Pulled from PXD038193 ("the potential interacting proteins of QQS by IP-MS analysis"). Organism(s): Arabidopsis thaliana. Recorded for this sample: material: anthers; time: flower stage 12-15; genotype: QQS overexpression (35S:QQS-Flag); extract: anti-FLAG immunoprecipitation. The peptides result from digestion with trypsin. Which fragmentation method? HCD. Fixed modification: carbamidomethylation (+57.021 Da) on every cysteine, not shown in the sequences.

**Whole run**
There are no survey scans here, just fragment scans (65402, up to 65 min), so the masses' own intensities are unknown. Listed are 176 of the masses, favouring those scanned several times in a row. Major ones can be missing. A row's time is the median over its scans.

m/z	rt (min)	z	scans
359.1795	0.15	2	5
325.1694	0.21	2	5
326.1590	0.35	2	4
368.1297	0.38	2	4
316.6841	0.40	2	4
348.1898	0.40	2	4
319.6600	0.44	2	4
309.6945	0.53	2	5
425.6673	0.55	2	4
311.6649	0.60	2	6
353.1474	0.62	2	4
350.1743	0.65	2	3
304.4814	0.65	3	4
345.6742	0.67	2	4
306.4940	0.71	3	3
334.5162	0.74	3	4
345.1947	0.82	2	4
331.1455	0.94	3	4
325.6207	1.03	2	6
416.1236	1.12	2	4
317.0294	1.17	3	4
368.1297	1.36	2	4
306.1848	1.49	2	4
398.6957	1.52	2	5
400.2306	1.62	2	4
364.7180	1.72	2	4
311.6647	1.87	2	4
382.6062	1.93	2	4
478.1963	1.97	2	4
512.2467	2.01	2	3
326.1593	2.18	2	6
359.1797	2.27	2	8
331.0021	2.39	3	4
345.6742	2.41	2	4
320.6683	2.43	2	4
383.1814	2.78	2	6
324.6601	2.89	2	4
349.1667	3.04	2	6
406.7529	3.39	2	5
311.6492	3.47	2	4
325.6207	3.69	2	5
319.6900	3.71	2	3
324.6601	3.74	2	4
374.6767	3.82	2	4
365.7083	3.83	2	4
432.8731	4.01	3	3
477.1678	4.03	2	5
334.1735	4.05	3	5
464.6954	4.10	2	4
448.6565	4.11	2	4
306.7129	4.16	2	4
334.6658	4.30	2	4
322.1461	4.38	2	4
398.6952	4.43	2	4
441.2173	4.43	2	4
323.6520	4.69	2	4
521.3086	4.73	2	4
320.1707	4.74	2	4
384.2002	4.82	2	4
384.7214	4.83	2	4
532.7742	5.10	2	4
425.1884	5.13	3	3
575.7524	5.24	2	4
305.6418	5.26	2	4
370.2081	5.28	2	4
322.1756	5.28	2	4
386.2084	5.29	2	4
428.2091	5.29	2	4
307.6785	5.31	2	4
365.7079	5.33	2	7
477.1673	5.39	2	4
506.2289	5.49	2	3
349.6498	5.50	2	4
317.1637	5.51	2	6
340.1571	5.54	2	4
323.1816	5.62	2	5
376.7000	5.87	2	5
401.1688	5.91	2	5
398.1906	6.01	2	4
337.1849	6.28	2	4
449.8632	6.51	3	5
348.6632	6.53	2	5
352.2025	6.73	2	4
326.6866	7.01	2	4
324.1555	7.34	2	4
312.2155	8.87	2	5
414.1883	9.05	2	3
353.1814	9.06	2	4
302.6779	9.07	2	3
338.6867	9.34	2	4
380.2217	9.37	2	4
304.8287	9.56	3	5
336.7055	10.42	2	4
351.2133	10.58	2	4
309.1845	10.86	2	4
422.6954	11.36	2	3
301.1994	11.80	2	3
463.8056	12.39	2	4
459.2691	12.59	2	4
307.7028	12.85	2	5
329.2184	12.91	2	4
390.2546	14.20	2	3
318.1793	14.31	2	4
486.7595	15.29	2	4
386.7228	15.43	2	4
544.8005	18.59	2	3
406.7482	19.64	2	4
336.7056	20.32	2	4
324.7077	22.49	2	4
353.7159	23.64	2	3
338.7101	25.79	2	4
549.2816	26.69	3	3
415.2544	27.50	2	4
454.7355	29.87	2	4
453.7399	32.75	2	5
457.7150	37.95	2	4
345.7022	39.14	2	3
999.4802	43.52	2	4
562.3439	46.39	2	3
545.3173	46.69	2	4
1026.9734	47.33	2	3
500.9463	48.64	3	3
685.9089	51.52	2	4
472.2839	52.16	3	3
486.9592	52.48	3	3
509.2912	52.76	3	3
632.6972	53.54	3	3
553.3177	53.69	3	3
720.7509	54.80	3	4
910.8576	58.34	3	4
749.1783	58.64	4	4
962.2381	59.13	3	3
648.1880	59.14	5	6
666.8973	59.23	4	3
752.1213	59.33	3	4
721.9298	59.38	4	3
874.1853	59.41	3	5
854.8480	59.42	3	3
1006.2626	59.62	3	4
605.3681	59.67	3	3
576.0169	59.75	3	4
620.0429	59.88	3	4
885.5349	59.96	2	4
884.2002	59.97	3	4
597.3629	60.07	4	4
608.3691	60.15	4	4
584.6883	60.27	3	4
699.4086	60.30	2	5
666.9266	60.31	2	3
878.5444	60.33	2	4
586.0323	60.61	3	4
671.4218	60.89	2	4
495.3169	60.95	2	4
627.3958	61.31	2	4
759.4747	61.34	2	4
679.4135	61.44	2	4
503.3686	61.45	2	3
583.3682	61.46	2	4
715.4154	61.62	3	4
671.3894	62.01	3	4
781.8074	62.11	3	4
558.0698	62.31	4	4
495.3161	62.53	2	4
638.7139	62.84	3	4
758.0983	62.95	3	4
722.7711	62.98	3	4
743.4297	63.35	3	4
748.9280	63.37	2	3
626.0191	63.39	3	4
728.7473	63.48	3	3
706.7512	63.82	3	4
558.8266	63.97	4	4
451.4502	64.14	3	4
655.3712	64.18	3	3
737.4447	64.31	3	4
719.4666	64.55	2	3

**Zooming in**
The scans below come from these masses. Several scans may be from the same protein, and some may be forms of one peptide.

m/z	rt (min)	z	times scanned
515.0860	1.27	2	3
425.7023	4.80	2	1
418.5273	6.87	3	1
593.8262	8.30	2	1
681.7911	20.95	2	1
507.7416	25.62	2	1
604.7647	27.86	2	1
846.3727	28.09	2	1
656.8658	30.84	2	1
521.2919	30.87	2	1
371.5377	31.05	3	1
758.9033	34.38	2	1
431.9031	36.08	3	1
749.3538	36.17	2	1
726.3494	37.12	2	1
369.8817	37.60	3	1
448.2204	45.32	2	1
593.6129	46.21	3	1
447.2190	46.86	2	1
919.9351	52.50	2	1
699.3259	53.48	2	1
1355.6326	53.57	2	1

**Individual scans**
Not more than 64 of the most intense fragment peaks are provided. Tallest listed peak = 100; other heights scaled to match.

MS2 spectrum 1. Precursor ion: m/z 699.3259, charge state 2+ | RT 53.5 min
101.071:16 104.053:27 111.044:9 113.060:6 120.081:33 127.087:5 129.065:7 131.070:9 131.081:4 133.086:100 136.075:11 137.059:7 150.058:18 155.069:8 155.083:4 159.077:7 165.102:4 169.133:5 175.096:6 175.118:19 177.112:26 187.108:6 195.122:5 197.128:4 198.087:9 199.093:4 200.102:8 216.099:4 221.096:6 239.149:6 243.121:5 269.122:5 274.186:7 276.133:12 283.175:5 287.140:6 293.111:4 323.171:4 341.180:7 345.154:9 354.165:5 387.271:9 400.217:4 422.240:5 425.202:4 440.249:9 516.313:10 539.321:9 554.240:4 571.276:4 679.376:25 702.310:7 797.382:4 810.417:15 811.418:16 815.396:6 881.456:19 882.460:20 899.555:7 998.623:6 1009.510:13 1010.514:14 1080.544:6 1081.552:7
Labelled peaks: y1 = 150.058, y2 = 221.096, b5 = 571.276, b6 = 702.310, b7 = 815.396, b3-NH3 = 354.165, b4-NH3 = 425.202, b5-NH3 = 554.240, b7-H2O = 797.382, a1 = 101.071, Imm-M = 104.053, Imm-F = 120.081
Interpretation: QELAEMIFQSAM
Estimated probability: 90%
Probable co-eluting peptide: VSGPVVVADGMAGAAMYELVR, charge 3, m/z 698.02; its peaks: y1 = 175.118, b2 = 187.108, y2 = 274.186, b4 = 341.180, y3 = 387.271, b5 = 440.249, y4 = 516.313, b6 = 539.321, y5 = 679.376, y6 = 810.417, y7 = 881.456, y9 = 1009.510, y10 = 1080.544

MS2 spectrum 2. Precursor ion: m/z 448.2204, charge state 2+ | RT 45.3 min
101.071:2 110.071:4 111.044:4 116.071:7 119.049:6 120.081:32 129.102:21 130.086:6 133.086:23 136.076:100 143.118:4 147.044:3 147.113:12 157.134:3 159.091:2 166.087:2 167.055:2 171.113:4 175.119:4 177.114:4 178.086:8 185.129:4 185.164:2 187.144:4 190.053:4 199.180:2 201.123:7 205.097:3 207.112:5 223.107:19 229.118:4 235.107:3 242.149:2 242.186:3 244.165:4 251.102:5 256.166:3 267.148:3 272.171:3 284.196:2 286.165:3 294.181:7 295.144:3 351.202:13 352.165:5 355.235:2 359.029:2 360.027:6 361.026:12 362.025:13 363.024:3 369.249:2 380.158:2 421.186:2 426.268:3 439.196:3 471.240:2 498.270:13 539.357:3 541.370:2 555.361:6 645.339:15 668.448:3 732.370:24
Labelled peaks: y1 = 147.113, y2 = 294.181, y3 = 351.202, y4 = 498.270, y5 = 645.339, y6 = 732.370, b2 = 251.102, y1-H2O = 129.102, y1-NH3 = 130.086, b3-H2O = 380.158, a2 = 223.107, int. FG = 205.097, int. SF-CO = 207.112, int. SF = 235.107, int. FF-CO = 267.148, int. FF = 295.144, int. FFG = 352.165, int. SFFG = 439.196, Imm-F = 120.081, Imm-Y = 136.076
Interpretation: YSFFGFK
Estimated probability: 99%

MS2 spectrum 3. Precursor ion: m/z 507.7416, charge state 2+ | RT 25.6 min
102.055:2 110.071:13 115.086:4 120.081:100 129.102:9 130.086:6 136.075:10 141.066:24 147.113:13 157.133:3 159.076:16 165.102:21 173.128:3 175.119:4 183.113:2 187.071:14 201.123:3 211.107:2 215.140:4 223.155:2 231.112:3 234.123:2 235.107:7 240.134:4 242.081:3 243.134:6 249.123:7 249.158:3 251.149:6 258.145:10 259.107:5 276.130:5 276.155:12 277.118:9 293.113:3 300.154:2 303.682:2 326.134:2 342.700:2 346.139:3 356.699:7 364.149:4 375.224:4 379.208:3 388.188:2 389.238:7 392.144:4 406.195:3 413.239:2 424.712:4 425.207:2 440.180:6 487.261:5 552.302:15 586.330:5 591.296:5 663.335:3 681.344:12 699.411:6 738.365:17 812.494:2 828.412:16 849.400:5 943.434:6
Labelled peaks: y1 = 147.113, y2 = 276.155, y3 = 389.238, y4 = 552.302, y5 = 681.344, y6 = 828.412, y7 = 943.434, b2 = 187.071, y1-H2O = 129.102, y1-NH3 = 130.086, y2-H2O = 258.145, y5-H2O = 663.335, y6-NH3^2 = 406.195, a2 = 159.076, int. LE-CO = 215.140, int. LE = 243.134, int. FE-CO = 249.123, int. FE-H2O = 259.107, int. FE = 277.118, int. EY = 293.113, int. DFE = 392.144, int. FEY = 440.180, Imm-E = 102.055, Imm-F = 120.081, Imm-Y = 136.075
Interpretation: ADFEYLEK
Estimated probability: 99%
Probable co-eluting peptide: LHQPVHLLVGTPGR, charge 3, m/z 508.63; its peaks: y1 = 175.119, b2 = 251.149, b3 = 379.208, y5 = 487.261, y6 = 586.330, y7 = 699.411, y8 = 812.494

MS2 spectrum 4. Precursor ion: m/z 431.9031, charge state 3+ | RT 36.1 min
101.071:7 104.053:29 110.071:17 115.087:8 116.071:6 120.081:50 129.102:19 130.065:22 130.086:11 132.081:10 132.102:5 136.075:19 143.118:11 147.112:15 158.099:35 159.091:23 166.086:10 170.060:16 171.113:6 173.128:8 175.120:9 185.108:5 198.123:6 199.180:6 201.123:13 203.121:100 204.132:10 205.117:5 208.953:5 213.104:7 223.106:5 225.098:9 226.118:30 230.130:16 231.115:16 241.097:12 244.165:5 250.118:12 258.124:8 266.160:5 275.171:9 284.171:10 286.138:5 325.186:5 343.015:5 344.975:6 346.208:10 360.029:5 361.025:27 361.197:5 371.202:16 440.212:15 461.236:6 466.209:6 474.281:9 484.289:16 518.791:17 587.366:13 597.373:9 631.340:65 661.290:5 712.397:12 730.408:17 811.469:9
Labelled peaks: y1 = 147.112, y2 = 284.171, y3 = 371.202, y4 = 484.289, y5 = 597.373, y6 = 712.397, y7 = 811.469, y9^2 = 518.791, b2 = 258.124, y1-H2O = 129.102, y1-NH3 = 130.086, y2-H2O = 266.160, b4-NH3 = 466.209, a2 = 230.130, int. PQV = 325.186, int. PQVD = 440.212, Imm-Q = 101.071, Imm-H = 110.071, Imm-W = 159.091
Interpretation: WAPQVDILSHK
Estimated probability: 99%

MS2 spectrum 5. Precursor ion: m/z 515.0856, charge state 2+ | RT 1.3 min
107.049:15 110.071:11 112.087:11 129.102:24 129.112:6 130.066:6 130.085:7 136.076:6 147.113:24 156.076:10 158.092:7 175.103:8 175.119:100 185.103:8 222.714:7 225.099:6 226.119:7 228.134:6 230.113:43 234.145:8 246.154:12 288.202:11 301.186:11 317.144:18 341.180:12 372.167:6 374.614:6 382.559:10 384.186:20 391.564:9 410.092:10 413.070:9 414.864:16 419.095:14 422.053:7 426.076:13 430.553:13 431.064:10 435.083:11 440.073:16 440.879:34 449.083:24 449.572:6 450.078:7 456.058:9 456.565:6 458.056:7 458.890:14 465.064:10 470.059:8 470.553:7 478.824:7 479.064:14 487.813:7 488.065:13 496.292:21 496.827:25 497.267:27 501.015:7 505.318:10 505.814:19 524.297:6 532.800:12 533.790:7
Labelled peaks: none
Interpretation: no confident match

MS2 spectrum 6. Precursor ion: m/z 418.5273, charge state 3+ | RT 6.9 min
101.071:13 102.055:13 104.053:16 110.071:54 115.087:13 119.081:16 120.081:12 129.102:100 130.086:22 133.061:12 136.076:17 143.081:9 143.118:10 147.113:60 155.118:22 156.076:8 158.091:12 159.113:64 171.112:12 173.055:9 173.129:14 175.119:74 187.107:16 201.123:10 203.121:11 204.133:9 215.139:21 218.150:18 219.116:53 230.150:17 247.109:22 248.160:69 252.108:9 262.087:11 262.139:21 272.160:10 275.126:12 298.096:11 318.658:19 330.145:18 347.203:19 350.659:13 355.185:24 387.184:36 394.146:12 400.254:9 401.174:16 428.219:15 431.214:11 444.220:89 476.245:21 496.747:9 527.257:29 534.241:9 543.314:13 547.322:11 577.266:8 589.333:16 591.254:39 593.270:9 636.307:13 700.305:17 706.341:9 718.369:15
Labelled peaks: y1 = 175.119, y3 = 347.203, y4 = 476.245, y5 = 589.333, y6 = 718.369, y7^2 = 428.219, y8^2 = 496.747, b2 = 262.087, y1-NH3 = 158.091, Imm-E = 102.055, Imm-H = 110.071
Interpretation: TCHHELETAR
Estimated probability: 99%

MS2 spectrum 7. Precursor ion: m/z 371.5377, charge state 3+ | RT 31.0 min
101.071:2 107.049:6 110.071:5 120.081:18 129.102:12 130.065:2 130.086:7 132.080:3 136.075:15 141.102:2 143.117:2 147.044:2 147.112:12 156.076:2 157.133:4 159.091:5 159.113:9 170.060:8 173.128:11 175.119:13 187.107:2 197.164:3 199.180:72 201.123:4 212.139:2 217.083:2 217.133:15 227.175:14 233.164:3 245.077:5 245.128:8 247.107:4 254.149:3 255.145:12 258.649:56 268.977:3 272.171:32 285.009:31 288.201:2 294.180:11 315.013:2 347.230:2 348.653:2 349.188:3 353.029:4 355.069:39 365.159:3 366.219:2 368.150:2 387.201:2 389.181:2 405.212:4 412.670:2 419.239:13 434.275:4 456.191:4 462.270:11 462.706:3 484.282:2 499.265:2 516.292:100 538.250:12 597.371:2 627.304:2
Labelled peaks: y1 = 147.112, y2 = 294.180, y4 = 538.250, b3 = 349.188, b4 = 462.270, y1-H2O = 129.102, y1-NH3 = 130.086, y3-H2O = 405.212, a4 = 434.275, Imm-F = 120.081, Imm-Y = 136.075
Interpretation: KYGLIDEFK
Estimated probability: 90%

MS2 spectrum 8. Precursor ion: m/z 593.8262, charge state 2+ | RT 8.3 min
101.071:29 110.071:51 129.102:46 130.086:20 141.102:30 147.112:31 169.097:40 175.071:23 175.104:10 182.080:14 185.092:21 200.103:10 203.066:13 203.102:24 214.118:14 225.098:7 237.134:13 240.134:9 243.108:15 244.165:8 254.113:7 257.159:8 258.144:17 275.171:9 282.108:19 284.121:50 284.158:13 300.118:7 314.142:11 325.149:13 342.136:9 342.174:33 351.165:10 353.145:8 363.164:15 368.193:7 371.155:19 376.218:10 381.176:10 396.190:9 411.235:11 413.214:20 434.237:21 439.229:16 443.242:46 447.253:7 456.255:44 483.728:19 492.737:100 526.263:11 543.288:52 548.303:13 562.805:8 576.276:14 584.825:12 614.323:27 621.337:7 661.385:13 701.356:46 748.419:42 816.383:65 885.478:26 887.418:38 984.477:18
Labelled peaks: y1 = 147.112, y2 = 275.171, y3 = 376.218, y4 = 447.253, y5 = 548.303, y6 = 661.385, y7 = 748.419, y8 = 885.478, y8^2 = 443.242, b2 = 203.102, b4 = 439.229, b5 = 526.263, y1-H2O = 129.102, y1-NH3 = 130.086, y2-H2O = 257.159, y2-NH3 = 258.144, y8-H2O^2 = 434.237, b2-H2O = 185.092, b3-H2O = 284.158, b6-H2O = 621.337, a4 = 411.235, Imm-Q = 101.071, Imm-H = 110.071
Interpretation: TTVHSITATQK
Estimated probability: 99%

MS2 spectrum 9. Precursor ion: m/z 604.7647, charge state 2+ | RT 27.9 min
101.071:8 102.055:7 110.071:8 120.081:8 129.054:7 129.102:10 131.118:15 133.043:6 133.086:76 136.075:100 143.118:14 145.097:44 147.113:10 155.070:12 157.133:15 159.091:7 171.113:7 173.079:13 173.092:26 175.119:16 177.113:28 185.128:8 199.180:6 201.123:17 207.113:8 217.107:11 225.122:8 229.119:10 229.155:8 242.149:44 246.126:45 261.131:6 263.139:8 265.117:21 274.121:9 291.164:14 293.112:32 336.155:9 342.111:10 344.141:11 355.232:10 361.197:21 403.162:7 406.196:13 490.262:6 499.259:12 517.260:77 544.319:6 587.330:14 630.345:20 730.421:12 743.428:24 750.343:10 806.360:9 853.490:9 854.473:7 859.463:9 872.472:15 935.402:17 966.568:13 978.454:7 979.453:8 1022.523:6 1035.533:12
Labelled peaks: y1 = 175.119, y2 = 361.197, y6 = 806.360, y7 = 935.402, b2 = 274.121, b3 = 403.162, a1 = 133.043, a2 = 246.126, Imm-Q = 101.071, Imm-E = 102.055, Imm-W = 159.091
Interpretation: CIEMQADWR
Estimated probability: 90%

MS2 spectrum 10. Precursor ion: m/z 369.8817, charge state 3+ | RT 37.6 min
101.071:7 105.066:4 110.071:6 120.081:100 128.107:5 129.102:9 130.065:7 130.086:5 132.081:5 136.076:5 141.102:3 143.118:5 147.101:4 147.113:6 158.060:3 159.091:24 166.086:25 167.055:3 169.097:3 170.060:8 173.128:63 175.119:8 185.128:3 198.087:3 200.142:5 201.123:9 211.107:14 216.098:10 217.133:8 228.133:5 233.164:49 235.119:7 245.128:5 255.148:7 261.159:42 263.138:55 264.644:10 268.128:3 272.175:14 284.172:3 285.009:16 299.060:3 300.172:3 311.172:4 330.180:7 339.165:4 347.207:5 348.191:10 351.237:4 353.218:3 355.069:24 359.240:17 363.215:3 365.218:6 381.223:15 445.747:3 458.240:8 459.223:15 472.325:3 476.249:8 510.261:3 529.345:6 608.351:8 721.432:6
Labelled peaks: y1 = 147.113, y2 = 284.172, y3 = 381.223, y5 = 608.351, y6 = 721.432, b2 = 201.123, y1-H2O = 129.102, y1-NH3 = 130.086, y3-H2O = 363.215, y7-NH3^2 = 445.747, a2 = 173.128, Imm-H = 110.071, Imm-W = 159.091
Interpretation: SIWLNLPHK
Estimated probability: 99%

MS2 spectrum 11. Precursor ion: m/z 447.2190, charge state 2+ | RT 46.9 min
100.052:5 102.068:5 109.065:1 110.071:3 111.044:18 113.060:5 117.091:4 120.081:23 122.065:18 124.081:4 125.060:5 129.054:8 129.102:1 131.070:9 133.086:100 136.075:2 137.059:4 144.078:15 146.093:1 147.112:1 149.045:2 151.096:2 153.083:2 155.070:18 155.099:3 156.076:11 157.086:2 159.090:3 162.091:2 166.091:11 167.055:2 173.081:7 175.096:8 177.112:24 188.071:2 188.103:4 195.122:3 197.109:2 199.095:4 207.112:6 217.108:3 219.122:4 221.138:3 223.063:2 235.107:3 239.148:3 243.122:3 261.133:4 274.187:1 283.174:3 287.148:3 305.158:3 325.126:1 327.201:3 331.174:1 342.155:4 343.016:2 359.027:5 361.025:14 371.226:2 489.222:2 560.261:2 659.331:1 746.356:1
Labelled peaks: y1 = 156.076, y2 = 342.155, y3 = 489.222, y4 = 560.261, y5 = 659.331, y6 = 746.356, b2 = 235.107, a2 = 207.112, Imm-H = 110.071, Imm-F = 120.081, Imm-W = 159.090
Interpretation: FSVAFWH
Estimated probability: 90%

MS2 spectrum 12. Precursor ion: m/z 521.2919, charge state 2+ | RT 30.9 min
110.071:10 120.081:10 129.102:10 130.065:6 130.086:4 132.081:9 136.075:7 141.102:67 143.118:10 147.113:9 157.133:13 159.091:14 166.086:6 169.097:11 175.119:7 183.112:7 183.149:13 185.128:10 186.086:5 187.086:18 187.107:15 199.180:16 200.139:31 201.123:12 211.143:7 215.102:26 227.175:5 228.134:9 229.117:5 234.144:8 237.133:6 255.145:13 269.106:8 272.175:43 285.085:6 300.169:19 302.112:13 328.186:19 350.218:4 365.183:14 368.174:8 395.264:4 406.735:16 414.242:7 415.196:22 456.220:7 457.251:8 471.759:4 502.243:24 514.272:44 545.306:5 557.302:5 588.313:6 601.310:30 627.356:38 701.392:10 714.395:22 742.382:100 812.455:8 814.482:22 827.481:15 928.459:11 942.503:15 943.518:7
Labelled peaks: y1 = 147.113, y2 = 234.144, y3 = 365.183, y4 = 502.243, y5 = 601.310, y6 = 714.395, y7 = 827.481, y7^2 = 414.242, y8 = 942.503, y8^2 = 471.759, b2 = 215.102, b3 = 328.186, y1-H2O = 129.102, y1-NH3 = 130.086, a2 = 187.107, int. IVH = 350.218, int. VHM = 368.174, Imm-H = 110.071
Interpretation: VDLIVHMSK
Estimated probability: 99%

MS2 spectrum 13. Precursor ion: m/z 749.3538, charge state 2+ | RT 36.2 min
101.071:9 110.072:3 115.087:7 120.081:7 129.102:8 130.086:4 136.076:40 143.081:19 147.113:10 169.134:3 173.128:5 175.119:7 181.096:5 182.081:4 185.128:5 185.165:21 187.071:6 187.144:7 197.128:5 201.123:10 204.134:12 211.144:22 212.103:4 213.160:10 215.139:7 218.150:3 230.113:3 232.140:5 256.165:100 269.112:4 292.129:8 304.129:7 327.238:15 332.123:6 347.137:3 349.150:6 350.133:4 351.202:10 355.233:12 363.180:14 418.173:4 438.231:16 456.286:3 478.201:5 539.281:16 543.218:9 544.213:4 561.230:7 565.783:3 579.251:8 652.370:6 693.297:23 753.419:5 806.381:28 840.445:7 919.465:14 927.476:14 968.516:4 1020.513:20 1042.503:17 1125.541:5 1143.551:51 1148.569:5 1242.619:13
Labelled peaks: y1 = 175.119, y2 = 232.140, y3 = 363.180, y6 = 693.297, y7 = 806.381, y10 = 1148.569, b2 = 187.071, b3 = 350.133, y10-H2O^2 = 565.783, b3-H2O = 332.123, b5-H2O = 561.230, int. GYQ = 349.150, Imm-Q = 101.071, Imm-Y = 136.076
Interpretation: EGYQTLLNTDMGR
Estimated probability: 99%
Probable co-eluting peptide: AALVTDSSTLTSFGK, charge 2, m/z 749.40; its peaks: b2 = 143.081, y1 = 147.113, y2 = 204.134, b3 = 256.165, y3 = 351.202, b4 = 355.233, y4 = 438.231, y5 = 539.281, y6 = 652.370, y8 = 840.445, y9 = 927.476, y10 = 1042.503, y11 = 1143.551, y12 = 1242.619

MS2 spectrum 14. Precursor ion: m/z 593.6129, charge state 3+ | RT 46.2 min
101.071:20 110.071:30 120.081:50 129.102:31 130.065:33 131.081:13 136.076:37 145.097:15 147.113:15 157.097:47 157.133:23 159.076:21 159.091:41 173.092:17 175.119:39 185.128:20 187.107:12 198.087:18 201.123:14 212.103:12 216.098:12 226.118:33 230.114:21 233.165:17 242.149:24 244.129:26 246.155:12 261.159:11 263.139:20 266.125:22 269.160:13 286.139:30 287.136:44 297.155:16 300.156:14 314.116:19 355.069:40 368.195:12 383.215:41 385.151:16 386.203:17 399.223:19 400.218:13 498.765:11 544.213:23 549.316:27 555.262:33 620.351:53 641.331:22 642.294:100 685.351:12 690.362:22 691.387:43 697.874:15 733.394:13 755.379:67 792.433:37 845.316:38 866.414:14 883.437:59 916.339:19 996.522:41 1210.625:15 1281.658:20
Labelled peaks: y1 = 175.119, y4 = 549.316, y5 = 620.351, y6 = 691.387, y7 = 792.433, b2 = 266.125, b4 = 544.213, b6 = 845.316, int. AAT-H2O = 226.118, int. AAT = 244.129, Imm-Q = 101.071, Imm-H = 110.071, Imm-F = 120.081, Imm-Y = 136.076, Imm-W = 159.091
Interpretation: HQYDWDAATAANFLR
Estimated probability: 99%

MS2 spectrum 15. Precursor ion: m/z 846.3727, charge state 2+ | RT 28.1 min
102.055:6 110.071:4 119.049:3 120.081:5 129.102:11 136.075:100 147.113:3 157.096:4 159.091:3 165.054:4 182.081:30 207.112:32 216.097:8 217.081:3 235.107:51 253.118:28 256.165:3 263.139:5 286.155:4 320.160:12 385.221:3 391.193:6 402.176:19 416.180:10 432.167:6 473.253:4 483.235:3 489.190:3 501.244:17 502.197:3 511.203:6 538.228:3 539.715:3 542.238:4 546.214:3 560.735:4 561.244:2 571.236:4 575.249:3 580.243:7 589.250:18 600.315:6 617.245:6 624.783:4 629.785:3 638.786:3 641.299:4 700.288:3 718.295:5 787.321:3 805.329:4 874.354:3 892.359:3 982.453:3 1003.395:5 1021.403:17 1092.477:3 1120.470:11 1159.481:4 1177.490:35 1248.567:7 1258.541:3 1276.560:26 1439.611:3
Labelled peaks: y1 = 182.081, y2 = 253.118, y3 = 416.180, b3 = 432.167, b4 = 489.190, b5 = 546.214, b6 = 617.245, b7 = 718.295, b8 = 805.329, b9 = 892.359, b10 = 1021.403, b10^2 = 511.203, b11 = 1120.470, b11^2 = 560.735, b12 = 1177.490, b12^2 = 589.250, b13 = 1276.560, b13^2 = 638.786, b14 = 1439.611, y2-H2O = 235.107, b7-H2O = 700.288, b8-H2O = 787.321, b9-H2O = 874.354, b10-H2O = 1003.395, b10-H2O^2 = 502.197, b12-H2O = 1159.481, b12-H2O^2 = 580.243, b13-H2O = 1258.541, a11 = 1092.477, a13 = 1248.567, int. VG-CO = 129.102, int. VG = 157.096, int. SE = 217.081, int. VGV = 256.165, int. VY = 263.139, int. GVY = 320.160, Imm-E = 102.055, Imm-H = 110.071, Imm-Y = 136.075
Interpretation: YMHGGATSSEVGVYAY
Estimated probability: 99%

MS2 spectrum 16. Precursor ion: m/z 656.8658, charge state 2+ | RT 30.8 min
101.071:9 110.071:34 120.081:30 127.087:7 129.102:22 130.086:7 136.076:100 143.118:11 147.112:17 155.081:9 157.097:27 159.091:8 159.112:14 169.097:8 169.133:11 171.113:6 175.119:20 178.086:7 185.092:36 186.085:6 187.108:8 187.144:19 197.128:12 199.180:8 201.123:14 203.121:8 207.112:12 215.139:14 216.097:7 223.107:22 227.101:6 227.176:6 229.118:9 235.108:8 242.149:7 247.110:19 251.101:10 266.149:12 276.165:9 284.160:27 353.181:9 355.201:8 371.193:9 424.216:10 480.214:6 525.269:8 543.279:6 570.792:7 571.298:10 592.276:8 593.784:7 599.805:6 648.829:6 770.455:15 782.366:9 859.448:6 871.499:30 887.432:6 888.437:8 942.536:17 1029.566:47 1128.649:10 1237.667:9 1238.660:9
Labelled peaks: y1 = 175.119, y7 = 770.455, y8 = 871.499, y9 = 942.536, y10 = 1029.566, b2 = 185.092, b3 = 284.160, b4 = 371.193, b6 = 543.279, b3-H2O = 266.149, b4-H2O = 353.181, b5-H2O = 424.216, b6-H2O = 525.269, a2 = 157.097, Imm-Q = 101.071
Interpretation: SPVSATLPQIGSR
Estimated probability: 99%

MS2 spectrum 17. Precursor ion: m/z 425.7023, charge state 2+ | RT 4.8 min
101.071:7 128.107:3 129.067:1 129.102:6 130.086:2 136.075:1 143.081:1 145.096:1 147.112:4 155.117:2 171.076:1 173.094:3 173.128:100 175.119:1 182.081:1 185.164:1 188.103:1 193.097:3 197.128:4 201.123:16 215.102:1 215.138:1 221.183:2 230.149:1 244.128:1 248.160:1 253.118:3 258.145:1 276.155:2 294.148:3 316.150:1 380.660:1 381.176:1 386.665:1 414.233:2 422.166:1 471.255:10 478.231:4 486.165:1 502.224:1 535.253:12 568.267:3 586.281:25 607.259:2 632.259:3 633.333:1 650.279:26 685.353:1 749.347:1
Labelled peaks: y1 = 147.112, y2 = 294.148, y3 = 381.176, y4 = 478.231, y5 = 535.253, y6 = 650.279, y7 = 749.347, b2 = 201.123, b3 = 316.150, y1-H2O = 129.102, y1-NH3 = 130.086, y2-CH4SO = 230.149, y4-CH4SO = 414.233, y5-CH4SO = 471.255, y6-CH4SO = 586.281, y7-CH4SO = 685.353, a2 = 173.128, int. VD = 215.102
Interpretation: TVDGPSM(+15.99)K
Estimated probability: 99%

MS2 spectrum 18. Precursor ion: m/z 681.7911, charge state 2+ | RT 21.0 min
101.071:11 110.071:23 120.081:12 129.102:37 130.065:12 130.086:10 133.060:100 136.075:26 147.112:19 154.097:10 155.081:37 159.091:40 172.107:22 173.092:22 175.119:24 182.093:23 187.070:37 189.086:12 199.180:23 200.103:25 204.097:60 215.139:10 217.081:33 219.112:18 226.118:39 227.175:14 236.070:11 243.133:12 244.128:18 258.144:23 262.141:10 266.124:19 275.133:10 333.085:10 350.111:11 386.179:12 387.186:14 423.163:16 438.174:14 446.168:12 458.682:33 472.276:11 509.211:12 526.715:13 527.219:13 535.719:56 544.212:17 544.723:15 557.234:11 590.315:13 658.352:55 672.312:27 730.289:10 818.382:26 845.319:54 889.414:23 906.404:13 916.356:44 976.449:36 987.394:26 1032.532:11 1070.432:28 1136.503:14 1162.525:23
Relative to scan 14, this peptide measures about 416.25 Da lighter. The peaks in common include scan 14's b2, b4 and b6. Moved by the same mass: that scan's y5 to 204.097 (y2 here), y6 to 275.133 (y3 here).
Labelled peaks: y1 = 133.060, y2 = 204.097, y3 = 275.133, b2 = 266.124, b4 = 544.212, b5 = 730.289, b6 = 845.319, b6^2 = 423.163, b7 = 916.356, b7^2 = 458.682, b8 = 987.394, b9^2 = 544.723, y2-NH3 = 187.070, b9-H2O = 1070.432, b9-H2O^2 = 535.719, int. AT-H2O = 155.081, int. AT = 173.092, int. AAT-H2O = 226.118, int. AAT = 244.128, Imm-Q = 101.071, Imm-H = 110.071, Imm-Y = 136.075, Imm-W = 159.091
Interpretation: HQYDWDAATAAN
Estimated probability: 99%

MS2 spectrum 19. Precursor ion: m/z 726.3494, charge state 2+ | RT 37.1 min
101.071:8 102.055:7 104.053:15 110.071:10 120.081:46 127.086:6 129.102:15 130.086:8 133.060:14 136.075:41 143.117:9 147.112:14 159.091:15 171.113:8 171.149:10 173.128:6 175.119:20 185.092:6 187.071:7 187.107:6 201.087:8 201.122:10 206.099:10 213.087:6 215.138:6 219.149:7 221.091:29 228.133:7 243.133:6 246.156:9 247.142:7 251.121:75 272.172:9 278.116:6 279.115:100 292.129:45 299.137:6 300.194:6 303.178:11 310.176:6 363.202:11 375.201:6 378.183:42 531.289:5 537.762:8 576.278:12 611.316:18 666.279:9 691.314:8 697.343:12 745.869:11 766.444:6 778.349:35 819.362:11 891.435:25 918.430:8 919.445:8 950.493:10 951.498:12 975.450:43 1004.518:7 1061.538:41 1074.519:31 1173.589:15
Labelled peaks: y1 = 147.112, y2 = 310.176, y4 = 576.278, y6 = 819.362, y7 = 918.430, y8 = 975.450, y9 = 1074.519, y9^2 = 537.762, y10 = 1173.589, b2 = 279.115, b3 = 378.183, y1-H2O = 129.102, y1-NH3 = 130.086, a2 = 251.121, int. FV-CO = 219.149, int. FV = 247.142, Imm-E = 102.055, Imm-M = 104.053, Imm-H = 110.071, Imm-F = 120.081, Imm-Y = 136.075
Interpretation: MFVVGVNEHEYK
Estimated probability: 99%

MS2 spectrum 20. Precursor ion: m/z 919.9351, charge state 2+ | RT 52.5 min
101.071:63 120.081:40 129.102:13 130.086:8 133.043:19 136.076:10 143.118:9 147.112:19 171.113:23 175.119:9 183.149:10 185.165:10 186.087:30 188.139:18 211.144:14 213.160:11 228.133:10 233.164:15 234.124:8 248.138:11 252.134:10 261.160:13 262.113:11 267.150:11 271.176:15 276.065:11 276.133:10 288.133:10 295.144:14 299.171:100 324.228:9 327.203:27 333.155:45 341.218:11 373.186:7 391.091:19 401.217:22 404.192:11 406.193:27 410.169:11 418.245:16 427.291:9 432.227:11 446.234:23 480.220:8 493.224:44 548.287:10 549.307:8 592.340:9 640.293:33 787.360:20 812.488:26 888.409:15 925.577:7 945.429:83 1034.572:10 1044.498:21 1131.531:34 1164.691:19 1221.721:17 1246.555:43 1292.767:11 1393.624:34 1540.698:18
Labelled peaks: y1 = 147.112, y4 = 406.193, y5 = 493.224, y6 = 640.293, y7 = 787.360, y8 = 888.409, y9 = 945.429, y10 = 1044.498, y11 = 1131.531, y12 = 1246.555, y13 = 1393.624, y14 = 1540.698, b2 = 171.113, b3 = 299.171, b4 = 446.234, y1-H2O = 129.102, y1-NH3 = 130.086, a2 = 143.118, a3 = 271.176, a4 = 418.245, int. GQ = 186.087, int. QF-CO = 248.138, int. FF-CO = 267.150, int. QF = 276.133, int. FF = 295.144, int. GQF = 333.155, int. FFD = 410.169, int. GQFF = 480.220, Imm-Q = 101.071, Imm-F = 120.081
Interpretation: IGQFFDSVGTFFSGSDK
Estimated probability: 99%
Probable co-eluting peptide: VINFAAGPAALPENVLLK, charge 2, m/z 919.03; its peaks: b2 = 213.160, b3 = 327.203, y7 = 812.488, y11 = 1164.691, y12 = 1221.721

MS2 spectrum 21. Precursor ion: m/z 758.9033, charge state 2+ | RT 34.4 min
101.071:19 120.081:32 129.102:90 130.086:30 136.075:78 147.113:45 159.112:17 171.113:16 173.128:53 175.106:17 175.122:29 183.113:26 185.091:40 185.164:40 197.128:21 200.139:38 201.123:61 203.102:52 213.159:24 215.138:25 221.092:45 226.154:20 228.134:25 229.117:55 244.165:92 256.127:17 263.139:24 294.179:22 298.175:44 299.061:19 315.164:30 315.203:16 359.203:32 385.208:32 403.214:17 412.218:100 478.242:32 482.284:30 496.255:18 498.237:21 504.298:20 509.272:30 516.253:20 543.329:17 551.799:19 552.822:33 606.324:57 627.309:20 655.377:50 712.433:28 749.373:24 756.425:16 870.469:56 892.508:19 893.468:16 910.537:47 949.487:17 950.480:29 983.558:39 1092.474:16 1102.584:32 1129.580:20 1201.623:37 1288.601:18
Labelled peaks: y1 = 147.113, y2 = 244.165, y6 = 655.377, y7 = 756.425, y8 = 870.469, y9 = 983.558, y11 = 1201.623, b2 = 203.102, b4 = 403.214, y1-H2O = 129.102, y1-NH3 = 130.086, y2-H2O = 226.154, b2-H2O = 185.091, b3-H2O = 298.175, b4-H2O = 385.208, b5-H2O = 516.253, a2 = 175.106, int. SNI = 315.164, int. PSNI = 412.218, int. PSNIP = 509.272
Interpretation: TTISMINTPSNIPK
Estimated probability: 99%

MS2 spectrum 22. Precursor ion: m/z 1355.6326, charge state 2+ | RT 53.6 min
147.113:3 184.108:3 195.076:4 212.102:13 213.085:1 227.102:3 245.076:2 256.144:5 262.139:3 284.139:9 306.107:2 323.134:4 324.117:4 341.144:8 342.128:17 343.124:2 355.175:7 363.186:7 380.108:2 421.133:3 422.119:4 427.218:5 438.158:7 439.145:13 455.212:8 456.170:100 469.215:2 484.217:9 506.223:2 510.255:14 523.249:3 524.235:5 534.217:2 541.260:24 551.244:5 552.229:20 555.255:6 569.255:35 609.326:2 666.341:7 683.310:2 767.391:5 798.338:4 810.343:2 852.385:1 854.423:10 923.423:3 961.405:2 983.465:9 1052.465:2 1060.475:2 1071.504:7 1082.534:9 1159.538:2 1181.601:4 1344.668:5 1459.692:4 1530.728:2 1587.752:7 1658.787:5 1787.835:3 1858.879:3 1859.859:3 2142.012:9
Labelled peaks: y1 = 147.113, y2 = 262.139, y3 = 363.186, y4 = 510.255, y5 = 609.326, y6 = 666.341, y7 = 767.391, y8 = 854.423, y9 = 983.465, y10 = 1082.534, y11 = 1181.601, y12 = 1344.668, y13 = 1459.692, y14 = 1530.728, y15 = 1587.752, y16 = 1658.787, y17 = 1787.835, y18 = 1858.879, y20 = 2142.012, y20^2 = 1071.504, b2 = 212.102, b3 = 341.144, b4 = 456.170, b5 = 569.255, b7 = 852.385, b8 = 923.423, b9 = 1052.465, b2-NH3 = 195.076, b3-H2O = 323.134, b3-NH3 = 324.117, b4-H2O = 438.158, b4-NH3 = 439.145, b5-H2O = 551.244, b5-NH3 = 552.229, a2 = 184.108, a5 = 541.260, int. PE = 227.102, int. ED = 245.076, int. PW-CO = 256.144, int. PW = 284.139, int. PED = 342.128, int. PWA = 355.175, int. PEDI = 455.212, int. PWAE = 484.217, int. PWAEA = 555.255
Interpretation: NPEDIPWAEAGADYVVESTGVFTDK
Estimated probability: 99%

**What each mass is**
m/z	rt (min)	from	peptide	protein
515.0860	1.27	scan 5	unlabelled	-
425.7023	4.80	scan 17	TVDGPSM(+15.99)K	GAPC1 (or a close relative)
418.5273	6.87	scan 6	TCHHELETAR	XYLA
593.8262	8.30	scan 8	TTVHSITATQK	GAPC1 (or a close relative)
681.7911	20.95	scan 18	HQYDWDAATAAN	XYLA
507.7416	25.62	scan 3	ADFEYLEK	XYLA
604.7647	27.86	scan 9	CIEMQADWR	FIS1A
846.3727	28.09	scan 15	YMHGGATSSEVGVYAY	XYLA
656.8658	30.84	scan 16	SPVSATLPQIGSR	PAS2
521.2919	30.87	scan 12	VDLIVHMSK	GAPC1 (or a close relative)
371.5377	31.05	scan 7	KYGLIDEFK	XYLA
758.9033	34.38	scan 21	TTISMINTPSNIPK	UGT92A1
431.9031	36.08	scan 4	WAPQVDILSHK	UGT92A1
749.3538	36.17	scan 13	EGYQTLLNTDMGR	XYLA
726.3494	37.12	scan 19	MFVVGVNEHEYK	GAPC1 (or a close relative)
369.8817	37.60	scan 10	SIWLNLPHK	UGT92A1
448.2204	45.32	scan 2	YSFFGFK	PAS2
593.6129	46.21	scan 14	HQYDWDAATAANFLR	XYLA
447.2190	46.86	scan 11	FSVAFWH	XYLA
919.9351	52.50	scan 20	IGQFFDSVGTFFSGSDK	FIS1A
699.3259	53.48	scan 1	QELAEMIFQSAM	XYLA
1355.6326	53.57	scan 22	NPEDIPWAEAGADYVVESTGVFTDK	GAPC1

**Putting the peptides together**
- Scans 1, 3, 6, 7, 11, 13, 14, 15 and 18: 9 peptides of Xylose isomerase (XYLA, Q9FKK7). These scans cover residues 85-91, 191-206, 233-245, 282-305, 319-328, 444-451 and 466-477 of its 477 residues.
- Scans 2 and 16: 2 peptides of Very-long-chain (3R)-3-hydroxyacyl-CoA dehydratase PASTICCINO 2 (PAS2, Q8VZB2). These scans cover residues 72-84 and 119-125 of its 221 residues.
- Scans 4, 10 and 21: 3 peptides of UDP-glycosyltransferase 92A1 (UGT92A1, Q9LXV0). These scans cover residues 44-57, 165-173 and 357-367 of its 488 residues.
- Scans 8, 12, 17, 19 and 22: 5 peptides of Glyceraldehyde-3-phosphate dehydrogenase GAPC1, cytosolic (GAPC1, P25858). These scans cover residues 85-109, 134-145, 180-198 and 329-337 of its 338 residues. 4 of the peptides could also come from a close relative.
- Scans 9 and 20: 2 peptides of Mitochondrial fission 1 protein A (FIS1A, Q9M1J1). These scans cover residues 5-21 and 116-124 of its 170 residues.